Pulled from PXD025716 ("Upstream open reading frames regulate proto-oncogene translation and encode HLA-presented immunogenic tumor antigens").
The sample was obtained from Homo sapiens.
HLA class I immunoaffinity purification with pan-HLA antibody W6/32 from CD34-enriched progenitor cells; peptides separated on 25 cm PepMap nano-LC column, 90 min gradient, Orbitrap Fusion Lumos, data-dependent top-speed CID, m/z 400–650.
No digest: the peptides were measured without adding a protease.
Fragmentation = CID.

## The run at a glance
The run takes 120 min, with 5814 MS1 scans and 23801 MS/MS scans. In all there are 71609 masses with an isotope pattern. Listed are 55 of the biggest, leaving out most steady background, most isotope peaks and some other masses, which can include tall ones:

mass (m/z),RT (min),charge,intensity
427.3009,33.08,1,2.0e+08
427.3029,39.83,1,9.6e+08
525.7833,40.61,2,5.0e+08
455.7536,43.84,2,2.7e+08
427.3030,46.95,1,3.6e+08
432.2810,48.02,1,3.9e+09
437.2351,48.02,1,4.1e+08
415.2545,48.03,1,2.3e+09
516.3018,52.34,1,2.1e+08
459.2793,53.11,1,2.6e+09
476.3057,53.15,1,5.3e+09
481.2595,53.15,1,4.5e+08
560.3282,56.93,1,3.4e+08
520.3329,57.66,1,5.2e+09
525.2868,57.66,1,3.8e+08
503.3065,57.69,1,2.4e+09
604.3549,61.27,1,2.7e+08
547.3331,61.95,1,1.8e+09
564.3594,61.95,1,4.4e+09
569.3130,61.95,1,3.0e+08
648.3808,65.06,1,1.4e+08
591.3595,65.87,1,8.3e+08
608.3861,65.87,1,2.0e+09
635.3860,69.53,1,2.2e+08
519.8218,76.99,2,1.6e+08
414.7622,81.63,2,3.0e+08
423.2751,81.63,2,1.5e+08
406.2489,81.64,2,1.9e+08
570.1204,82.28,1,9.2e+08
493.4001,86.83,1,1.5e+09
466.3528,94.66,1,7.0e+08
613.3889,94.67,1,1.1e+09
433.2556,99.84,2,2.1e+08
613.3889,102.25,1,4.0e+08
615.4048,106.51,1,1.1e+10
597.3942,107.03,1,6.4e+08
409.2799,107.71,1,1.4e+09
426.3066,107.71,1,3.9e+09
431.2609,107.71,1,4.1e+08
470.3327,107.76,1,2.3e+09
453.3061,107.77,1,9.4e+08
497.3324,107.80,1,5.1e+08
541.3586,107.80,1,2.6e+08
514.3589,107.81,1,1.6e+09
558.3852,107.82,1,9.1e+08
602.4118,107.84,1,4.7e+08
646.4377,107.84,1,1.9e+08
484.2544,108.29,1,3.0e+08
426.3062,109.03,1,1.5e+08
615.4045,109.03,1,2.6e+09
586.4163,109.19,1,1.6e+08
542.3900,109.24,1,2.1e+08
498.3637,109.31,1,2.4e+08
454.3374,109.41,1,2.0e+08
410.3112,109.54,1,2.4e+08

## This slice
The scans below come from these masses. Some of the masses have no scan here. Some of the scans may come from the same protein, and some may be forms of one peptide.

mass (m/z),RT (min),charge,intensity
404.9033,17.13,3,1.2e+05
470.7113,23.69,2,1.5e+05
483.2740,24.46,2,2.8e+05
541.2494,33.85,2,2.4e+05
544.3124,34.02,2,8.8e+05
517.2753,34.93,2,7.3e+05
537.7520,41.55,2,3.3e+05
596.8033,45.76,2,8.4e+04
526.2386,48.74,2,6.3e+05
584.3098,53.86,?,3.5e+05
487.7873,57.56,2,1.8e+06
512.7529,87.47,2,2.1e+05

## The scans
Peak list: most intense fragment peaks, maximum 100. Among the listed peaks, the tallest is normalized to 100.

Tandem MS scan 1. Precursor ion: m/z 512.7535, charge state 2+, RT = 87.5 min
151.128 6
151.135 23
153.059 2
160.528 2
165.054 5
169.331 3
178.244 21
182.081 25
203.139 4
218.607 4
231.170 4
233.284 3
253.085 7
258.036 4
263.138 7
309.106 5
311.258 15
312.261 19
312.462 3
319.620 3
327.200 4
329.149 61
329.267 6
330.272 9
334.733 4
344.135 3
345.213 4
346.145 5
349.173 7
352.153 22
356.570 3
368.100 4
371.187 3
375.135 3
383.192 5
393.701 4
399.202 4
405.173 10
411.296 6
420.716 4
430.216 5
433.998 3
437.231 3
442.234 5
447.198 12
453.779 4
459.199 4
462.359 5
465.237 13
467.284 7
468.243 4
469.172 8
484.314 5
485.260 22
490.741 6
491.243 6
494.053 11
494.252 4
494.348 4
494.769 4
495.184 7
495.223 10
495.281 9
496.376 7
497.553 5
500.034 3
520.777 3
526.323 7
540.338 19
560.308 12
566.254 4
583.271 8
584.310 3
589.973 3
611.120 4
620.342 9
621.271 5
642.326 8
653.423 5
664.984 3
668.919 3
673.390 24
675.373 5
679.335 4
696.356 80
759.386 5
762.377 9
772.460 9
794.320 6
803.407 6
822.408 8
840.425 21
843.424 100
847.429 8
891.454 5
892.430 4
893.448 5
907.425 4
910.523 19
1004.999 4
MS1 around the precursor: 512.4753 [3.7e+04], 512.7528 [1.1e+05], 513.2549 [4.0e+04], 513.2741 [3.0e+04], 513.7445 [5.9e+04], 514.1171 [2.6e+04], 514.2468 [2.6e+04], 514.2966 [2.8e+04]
Peaks accounted for: 182.081 -> y1+, 329.149 -> y2+, 442.234 -> y3+, 468.243 -> int. PLDAA, 583.271 -> b6+, 584.310 -> y5+, 696.356 -> b7+, 843.424 -> b8+, 891.454 -> y8-H2O+
Assignment: DPLDAAIFY
Match probability: 0.75
Close rivals: -
From: DmX-like protein 1 (DMXL1, Q9Y485), if the peptide is right

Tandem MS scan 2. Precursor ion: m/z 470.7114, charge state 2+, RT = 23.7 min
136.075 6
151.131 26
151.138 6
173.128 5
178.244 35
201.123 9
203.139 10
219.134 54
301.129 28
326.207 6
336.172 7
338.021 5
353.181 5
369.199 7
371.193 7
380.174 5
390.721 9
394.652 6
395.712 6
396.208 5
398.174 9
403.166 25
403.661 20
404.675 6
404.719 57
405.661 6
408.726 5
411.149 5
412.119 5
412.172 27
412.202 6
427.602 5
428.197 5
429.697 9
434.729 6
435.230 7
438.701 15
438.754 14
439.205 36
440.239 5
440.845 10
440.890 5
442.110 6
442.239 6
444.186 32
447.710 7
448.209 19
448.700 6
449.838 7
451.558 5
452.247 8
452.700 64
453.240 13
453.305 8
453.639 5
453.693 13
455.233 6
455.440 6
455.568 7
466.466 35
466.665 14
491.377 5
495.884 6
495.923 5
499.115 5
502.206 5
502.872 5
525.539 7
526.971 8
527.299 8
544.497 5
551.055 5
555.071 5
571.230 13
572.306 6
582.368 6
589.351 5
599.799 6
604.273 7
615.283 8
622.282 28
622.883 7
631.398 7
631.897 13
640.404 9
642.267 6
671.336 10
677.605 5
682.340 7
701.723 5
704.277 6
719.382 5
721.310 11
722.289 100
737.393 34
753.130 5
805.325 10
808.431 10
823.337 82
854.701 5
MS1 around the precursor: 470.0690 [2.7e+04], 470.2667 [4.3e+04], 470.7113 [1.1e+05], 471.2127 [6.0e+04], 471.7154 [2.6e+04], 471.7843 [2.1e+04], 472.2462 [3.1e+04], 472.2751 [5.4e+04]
Peaks accounted for: 136.075 -> immonium Y, 201.123 -> y2-H2O+, 219.134 -> y2+, 301.129 -> b2+, 380.174 -> y7-H2O++, 403.166 -> b7-H2O++, 403.661 -> b7-NH3++, 412.172 -> b7++, 502.206 -> b4+, 622.282 -> y6-H2O+, 704.277 -> b6-H2O+, 722.289 -> b6+, 805.325 -> b7-H2O+, 823.337 -> b7+
Assignment: YHSNGYTV
Match probability: 0.85
Close rivals: -
From: Phosphatidylinositol 3,4,5-trisphosphate-dependent Rac exchanger 1 protein (PREX1, Q8TCU6)

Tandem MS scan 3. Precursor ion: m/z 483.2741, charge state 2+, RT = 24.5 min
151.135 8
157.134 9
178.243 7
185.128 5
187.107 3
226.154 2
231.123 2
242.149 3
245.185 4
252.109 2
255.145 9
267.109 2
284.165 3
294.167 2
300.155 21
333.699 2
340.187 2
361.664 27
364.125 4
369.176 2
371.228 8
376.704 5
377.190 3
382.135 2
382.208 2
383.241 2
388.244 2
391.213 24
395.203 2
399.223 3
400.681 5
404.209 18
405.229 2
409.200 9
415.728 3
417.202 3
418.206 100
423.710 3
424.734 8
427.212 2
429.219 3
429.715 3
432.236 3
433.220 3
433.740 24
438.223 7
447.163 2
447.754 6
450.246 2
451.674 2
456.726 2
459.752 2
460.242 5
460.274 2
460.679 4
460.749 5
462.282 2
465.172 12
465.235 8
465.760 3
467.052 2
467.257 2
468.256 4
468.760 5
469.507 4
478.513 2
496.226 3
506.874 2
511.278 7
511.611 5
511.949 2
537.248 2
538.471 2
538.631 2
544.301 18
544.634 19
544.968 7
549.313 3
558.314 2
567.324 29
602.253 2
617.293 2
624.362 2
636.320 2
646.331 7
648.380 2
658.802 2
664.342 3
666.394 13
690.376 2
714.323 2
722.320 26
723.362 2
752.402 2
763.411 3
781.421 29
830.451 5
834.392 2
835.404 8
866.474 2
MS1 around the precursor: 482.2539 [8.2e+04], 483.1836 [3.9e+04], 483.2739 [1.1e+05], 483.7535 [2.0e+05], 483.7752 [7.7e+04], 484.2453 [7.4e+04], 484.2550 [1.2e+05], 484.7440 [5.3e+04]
Peaks accounted for: 157.134 -> a2+, 185.128 -> b2+, 255.145 -> y2+, 284.165 -> y5++, 300.155 -> b3+, 333.699 -> y6++, 371.228 -> a4+, 382.208 -> y7-H2O++, 383.241 -> y3+, 391.213 -> y7++, 399.223 -> b4+, 415.728 -> b8-H2O++, 424.734 -> b8++, 447.754 -> y8++, 450.246 -> int. SPKH, 462.282 -> y4-H2O+, 549.313 -> y5-H2O+, 567.324 -> y5+, 648.380 -> y6-H2O+, 666.394 -> y6+, 763.411 -> y7-H2O+, 781.421 -> y7+, 830.451 -> b8-H2O+
Assignment: ALDVSPKHV
Match probability: 0.99
Close rivals: -
From: Serine/threonine-protein kinase VRK3 (VRK3, Q8IV63)

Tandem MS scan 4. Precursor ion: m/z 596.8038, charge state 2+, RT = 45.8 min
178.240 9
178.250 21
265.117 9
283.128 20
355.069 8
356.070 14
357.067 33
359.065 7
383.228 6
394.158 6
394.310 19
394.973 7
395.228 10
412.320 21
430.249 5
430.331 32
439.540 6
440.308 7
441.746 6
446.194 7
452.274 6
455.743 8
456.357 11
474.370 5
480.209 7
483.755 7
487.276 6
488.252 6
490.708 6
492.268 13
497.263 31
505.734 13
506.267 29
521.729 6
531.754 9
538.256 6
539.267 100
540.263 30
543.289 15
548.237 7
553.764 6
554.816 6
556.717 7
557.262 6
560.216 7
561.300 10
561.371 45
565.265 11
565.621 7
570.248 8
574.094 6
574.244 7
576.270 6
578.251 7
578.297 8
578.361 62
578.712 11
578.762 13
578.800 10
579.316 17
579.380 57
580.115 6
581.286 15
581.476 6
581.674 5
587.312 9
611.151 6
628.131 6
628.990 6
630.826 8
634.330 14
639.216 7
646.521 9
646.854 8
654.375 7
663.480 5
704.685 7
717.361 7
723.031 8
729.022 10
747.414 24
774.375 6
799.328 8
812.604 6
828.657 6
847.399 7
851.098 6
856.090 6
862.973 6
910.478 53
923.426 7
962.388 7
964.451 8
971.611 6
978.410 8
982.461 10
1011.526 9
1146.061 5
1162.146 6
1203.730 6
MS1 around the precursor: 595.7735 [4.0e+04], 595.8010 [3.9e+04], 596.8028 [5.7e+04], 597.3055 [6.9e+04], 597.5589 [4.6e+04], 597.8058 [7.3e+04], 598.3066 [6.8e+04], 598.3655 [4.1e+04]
Peaks accounted for: 265.117 -> y2-H2O+, 283.128 -> y2+, 446.194 -> y3+, 455.743 -> b8++, 506.267 -> b9++, 531.754 -> y9-NH3++, 540.263 -> y9++, 634.330 -> b6+, 747.414 -> b7+, 910.478 -> b8+, 964.451 -> y8-H2O+, 982.461 -> y8+, 1011.526 -> b9+
Assignment: LPSQAHLYTY
Match probability: 0.99
Close rivals: -
From: Homeodomain-interacting protein kinase 1 (HIPK1, Q86Z02)

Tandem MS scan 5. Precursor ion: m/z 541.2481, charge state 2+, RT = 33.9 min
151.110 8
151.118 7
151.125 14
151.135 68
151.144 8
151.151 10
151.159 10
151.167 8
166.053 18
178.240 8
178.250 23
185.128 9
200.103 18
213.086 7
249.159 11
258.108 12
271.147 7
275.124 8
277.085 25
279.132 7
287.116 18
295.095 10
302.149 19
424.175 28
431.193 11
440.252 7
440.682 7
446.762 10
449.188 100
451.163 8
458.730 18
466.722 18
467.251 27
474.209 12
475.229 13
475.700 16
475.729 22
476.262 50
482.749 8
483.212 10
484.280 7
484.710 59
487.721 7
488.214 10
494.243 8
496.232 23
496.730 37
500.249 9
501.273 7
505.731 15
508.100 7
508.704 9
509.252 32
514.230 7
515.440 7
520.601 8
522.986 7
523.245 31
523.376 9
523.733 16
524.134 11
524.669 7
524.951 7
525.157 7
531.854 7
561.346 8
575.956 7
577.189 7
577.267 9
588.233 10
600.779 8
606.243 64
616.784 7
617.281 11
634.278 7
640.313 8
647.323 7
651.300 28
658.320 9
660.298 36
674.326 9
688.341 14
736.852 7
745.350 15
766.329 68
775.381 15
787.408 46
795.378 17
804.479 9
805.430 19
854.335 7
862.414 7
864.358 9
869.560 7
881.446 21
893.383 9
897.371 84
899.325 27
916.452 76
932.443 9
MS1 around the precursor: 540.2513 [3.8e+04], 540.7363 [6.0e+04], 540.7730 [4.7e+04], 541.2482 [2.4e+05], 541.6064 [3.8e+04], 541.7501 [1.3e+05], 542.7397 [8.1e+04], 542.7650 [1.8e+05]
Peaks accounted for: 185.128 -> b2+, 287.116 -> y2+, 424.175 -> y3+, 431.193 -> b4+, 449.188 -> y7++, 466.722 -> b8++, 488.214 -> int. LMDQ, 496.730 -> y8-H2O++, 505.731 -> y8++, 523.245 -> y4+, 634.278 -> y5-NH3+, 640.313 -> b6-H2O+, 651.300 -> y5+, 658.320 -> b6+, 766.329 -> y6+, 795.378 -> b7+, 897.371 -> y7+, 932.443 -> b8+
Assignment: ALMDQVHHM
Match probability: 0.99
Close rivals: -
From: S100P-binding protein (S100PBP, Q96BU1)
Looks chimeric with: LPQHPDVEM(+15.99) (2+), giving 166.053 -> y1+, 295.095 -> y2+, 476.262 -> b4+, 606.243 -> y5+, 688.341 -> b6+, 787.408 -> b7+, 916.452 -> b8+

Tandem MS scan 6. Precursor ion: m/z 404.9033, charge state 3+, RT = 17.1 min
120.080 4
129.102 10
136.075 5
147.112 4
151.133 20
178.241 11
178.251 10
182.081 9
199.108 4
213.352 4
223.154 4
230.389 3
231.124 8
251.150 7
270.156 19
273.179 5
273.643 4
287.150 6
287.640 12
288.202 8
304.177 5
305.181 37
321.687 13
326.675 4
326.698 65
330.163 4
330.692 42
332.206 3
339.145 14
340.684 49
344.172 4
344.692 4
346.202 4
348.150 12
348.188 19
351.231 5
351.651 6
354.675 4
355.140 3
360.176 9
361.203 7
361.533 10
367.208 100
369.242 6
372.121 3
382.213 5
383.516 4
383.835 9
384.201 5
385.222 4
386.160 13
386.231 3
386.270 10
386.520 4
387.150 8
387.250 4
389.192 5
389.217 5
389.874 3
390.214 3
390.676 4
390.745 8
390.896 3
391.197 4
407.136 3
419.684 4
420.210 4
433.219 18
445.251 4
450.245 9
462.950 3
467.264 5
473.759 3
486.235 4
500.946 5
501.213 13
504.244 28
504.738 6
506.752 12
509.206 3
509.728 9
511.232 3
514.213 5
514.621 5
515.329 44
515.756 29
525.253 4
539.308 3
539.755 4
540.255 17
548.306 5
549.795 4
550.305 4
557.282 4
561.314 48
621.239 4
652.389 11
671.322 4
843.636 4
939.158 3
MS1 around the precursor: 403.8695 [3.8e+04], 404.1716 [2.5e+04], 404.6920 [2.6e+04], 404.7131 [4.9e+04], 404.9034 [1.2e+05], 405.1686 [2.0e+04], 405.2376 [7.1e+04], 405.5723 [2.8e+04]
Peaks accounted for: 120.080 -> immonium F, 287.150 -> b2-NH3+, 288.202 -> y2+, 304.177 -> b2+, 326.698 -> y5++, 340.684 -> b5-H2O++, 390.745 -> y6++, 433.219 -> b3+, 515.329 -> y4+, 561.314 -> b4+, 652.389 -> y5+
Assignment: FREKHNIRL
Match probability: 0.99
Close rivals: -
From: Prefoldin subunit 2 (PFDN2, Q9UHV9)

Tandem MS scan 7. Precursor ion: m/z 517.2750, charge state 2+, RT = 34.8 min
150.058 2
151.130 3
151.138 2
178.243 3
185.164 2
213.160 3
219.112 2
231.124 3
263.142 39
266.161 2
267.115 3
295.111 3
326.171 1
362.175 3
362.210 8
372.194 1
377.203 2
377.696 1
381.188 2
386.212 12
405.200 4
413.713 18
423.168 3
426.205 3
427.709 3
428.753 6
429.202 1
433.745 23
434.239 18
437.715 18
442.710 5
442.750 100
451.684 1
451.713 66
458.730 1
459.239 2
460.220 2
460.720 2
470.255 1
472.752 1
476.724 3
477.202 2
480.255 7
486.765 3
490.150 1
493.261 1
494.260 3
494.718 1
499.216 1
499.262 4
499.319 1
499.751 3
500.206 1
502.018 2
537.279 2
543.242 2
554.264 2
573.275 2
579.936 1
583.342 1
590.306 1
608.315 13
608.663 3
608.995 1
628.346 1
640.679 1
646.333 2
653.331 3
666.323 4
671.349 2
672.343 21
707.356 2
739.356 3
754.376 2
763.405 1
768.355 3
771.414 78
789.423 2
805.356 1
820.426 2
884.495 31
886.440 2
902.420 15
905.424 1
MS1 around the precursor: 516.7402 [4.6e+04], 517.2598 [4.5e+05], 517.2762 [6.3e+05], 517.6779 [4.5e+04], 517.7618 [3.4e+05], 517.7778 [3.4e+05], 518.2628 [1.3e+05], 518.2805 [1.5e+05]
Peaks accounted for: 150.058 -> y1+, 185.164 -> int. VI-CO, 213.160 -> int. VI, 263.142 -> y2+, 362.210 -> y3+, 377.203 -> b7-H2O++, 377.696 -> b7-NH3++, 386.212 -> b7++, 433.745 -> b8-H2O++, 434.239 -> b8-NH3++, 442.750 -> b8++, 573.275 -> b5+, 672.343 -> b6+, 754.376 -> b7-NH3+, 763.405 -> y7+, 771.414 -> b7+, 884.495 -> b8+
Assignment: NRSNTVVIM
Match probability: 0.99
Close rivals: -
From: WD40 repeat-containing protein SMU1 (SMU1, Q2TAY7)

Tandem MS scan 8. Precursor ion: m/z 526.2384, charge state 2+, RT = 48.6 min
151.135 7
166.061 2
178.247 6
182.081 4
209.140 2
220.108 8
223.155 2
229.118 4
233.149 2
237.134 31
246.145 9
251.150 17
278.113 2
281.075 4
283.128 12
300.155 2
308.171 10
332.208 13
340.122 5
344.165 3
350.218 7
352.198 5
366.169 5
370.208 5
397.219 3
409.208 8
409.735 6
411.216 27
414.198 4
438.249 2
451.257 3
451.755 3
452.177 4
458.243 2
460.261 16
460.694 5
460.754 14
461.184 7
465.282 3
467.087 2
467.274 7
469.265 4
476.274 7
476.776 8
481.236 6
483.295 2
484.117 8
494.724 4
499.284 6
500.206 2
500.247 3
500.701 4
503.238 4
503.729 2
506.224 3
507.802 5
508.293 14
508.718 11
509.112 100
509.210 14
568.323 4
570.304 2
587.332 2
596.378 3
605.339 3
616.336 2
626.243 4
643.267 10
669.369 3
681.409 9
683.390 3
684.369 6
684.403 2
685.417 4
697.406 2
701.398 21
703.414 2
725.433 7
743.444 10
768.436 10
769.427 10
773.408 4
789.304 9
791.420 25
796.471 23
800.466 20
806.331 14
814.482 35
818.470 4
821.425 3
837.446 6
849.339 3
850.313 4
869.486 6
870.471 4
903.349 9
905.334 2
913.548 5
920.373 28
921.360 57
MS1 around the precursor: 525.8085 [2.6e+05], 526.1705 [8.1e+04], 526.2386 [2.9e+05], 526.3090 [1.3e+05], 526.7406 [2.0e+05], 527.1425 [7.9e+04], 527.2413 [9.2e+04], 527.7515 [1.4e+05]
Peaks accounted for: 229.118 -> y2-NH3+, 246.145 -> y2+, 300.155 -> b3+, 409.208 -> y3+, 414.198 -> b4+, 506.224 -> y4-NH3+, 626.243 -> b6-NH3+, 643.267 -> b6+, 789.304 -> b7-NH3+, 806.331 -> b7+, 849.339 -> y7-H2O+, 850.313 -> y7-NH3+, 903.349 -> b8-NH3+, 920.373 -> b8+
Assignment: ALDNDNYNL
Match probability: 0.90
Close rivals: -
From: Glycogen debranching enzyme (AGL, P35573)
Looks chimeric with: VHAFLIHTL (2+), giving 233.149 -> y2+, 237.134 -> b2+, 308.171 -> b3+, 370.208 -> y3+, 483.295 -> y4+, 568.323 -> b5+, 596.378 -> y5+, 681.409 -> b6+, 743.444 -> y6+, 814.482 -> y7+, 818.470 -> b7+

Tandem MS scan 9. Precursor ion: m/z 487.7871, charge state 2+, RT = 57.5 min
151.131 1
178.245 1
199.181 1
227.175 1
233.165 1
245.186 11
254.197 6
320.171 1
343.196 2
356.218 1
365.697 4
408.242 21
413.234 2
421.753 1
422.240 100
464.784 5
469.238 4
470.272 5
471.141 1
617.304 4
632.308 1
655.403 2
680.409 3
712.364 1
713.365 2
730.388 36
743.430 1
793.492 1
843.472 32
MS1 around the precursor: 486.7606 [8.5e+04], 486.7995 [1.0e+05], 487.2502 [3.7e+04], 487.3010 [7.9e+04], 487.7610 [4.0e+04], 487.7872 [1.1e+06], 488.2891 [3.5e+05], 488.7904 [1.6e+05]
Peaks accounted for: 227.175 -> y2-H2O+, 245.186 -> y2+, 320.171 -> b2+, 356.218 -> int. EII, 365.697 -> b6++, 413.234 -> b7-H2O++, 422.240 -> b7++, 617.304 -> b5+, 655.403 -> y6+, 713.365 -> b6-NH3+, 730.388 -> b6+, 793.492 -> y7-H2O+, 843.472 -> b7+
Assignment: YRAPEIIL
Match probability: 0.45
Close rivals: YRAPEILL, 0.25; YRAPEIII, 0.20
The sequence fits with Ile and with Leu.
From: Homeodomain-interacting protein kinase 1 (HIPK1, Q86Z02) (or a close relative)

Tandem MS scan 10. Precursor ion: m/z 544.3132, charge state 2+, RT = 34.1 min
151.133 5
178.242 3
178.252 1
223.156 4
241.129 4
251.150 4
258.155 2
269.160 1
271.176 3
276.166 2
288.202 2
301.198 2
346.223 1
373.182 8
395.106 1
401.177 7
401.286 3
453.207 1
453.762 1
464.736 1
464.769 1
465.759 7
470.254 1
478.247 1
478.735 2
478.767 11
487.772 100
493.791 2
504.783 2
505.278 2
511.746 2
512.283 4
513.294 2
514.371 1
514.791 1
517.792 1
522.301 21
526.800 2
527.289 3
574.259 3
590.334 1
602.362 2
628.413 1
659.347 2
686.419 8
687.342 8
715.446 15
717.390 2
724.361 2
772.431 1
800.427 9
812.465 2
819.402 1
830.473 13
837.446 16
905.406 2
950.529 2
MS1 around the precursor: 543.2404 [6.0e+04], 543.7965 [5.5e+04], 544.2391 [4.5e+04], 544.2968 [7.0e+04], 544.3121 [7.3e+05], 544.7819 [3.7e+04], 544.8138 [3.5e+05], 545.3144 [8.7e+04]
Peaks accounted for: 241.129 -> b2-NH3+, 258.155 -> b2+, 271.176 -> y2-NH3+, 288.202 -> y2+, 373.182 -> b3+, 401.286 -> y3+, 470.254 -> b8-NH3++, 478.767 -> b8++, 493.791 -> y8++, 514.371 -> y4+, 574.259 -> b5+, 628.413 -> y5+, 659.347 -> a6+, 687.342 -> b6+, 715.446 -> y6+, 772.431 -> a7+, 800.427 -> b7+, 812.465 -> y7-H2O+, 830.473 -> y7+
Assignment: TRDSNIIRL
Match probability: 0.99
Close rivals: -
From: GATOR2 complex protein MIOS (MIOS, Q9NXC5)

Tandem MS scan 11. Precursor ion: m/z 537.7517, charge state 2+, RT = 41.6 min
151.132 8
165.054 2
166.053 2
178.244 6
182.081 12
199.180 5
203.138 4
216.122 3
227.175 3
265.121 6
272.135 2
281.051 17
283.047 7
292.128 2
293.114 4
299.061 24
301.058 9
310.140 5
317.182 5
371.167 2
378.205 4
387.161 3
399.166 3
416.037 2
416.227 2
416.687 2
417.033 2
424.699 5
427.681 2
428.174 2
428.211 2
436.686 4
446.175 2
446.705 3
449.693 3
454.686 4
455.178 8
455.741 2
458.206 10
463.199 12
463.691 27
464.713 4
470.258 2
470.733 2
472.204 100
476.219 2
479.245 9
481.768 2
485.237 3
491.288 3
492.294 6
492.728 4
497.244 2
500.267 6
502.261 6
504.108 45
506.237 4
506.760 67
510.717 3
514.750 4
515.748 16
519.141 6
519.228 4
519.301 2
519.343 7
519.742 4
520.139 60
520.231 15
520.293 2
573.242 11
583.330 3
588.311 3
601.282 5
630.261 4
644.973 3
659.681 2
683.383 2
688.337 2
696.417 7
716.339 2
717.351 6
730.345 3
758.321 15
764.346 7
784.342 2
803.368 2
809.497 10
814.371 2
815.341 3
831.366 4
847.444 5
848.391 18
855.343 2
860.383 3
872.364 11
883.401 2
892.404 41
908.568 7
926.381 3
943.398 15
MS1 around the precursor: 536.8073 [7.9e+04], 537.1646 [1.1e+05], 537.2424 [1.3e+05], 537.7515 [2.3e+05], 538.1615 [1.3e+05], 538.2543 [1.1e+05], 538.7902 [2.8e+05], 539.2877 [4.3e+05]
Peaks accounted for: 203.138 -> y2+, 272.135 -> b2+, 317.182 -> y3+, 371.167 -> int. GQNA, 387.161 -> b3+, 427.681 -> b7-H2O++, 428.174 -> b7-NH3++, 428.211 -> y4-NH3+, 436.686 -> b7++, 463.199 -> b8-H2O++, 463.691 -> b8-NH3++, 472.204 -> b8++, 485.237 -> y5-NH3+, 502.261 -> y5+, 573.242 -> b4+, 630.261 -> b5+, 688.337 -> y6+, 758.321 -> b6+, 803.368 -> y7+, 855.343 -> b7-NH3+, 872.364 -> b7+, 926.381 -> b8-NH3+, 943.398 -> b8+
Assignment: DRDWGQNAL
Match probability: 0.99
Close rivals: -
From: Tetratricopeptide repeat protein 21B (TTC21B, Q7Z4L5)

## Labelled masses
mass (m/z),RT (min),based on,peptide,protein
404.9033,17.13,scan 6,FREKHNIRL,PFDN2
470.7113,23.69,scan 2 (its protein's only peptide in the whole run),YHSNGYTV,PREX1 (rests on one peptide)
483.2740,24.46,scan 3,ALDVSPKHV,VRK3
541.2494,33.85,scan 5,ALMDQVHHM,S100PBP
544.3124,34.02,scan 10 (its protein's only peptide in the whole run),TRDSNIIRL,MIOS (rests on one peptide)
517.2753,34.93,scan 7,NRSNTVVIM,SMU1
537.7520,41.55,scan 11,DRDWGQNAL,TTC21B
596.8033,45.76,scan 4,LPSQAHLYTY,HIPK1
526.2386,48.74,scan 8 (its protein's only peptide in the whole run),ALDNDNYNL,AGL (rests on one peptide)
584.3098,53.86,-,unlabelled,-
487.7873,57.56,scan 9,YRAPEIIL (I or L uncertain),HIPK1 (or a close relative)
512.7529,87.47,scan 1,DPLDAAIFY (uncertain),"DMXL1, if the peptide is right"

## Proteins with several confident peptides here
- Scans 4 and 9: 2 peptides of Homeodomain-interacting protein kinase 1 (HIPK1, Q86Z02). These scans cover residues 358-365 and 1105-1114 of its 1210 residues. 1 of the peptides could also come from a close relative.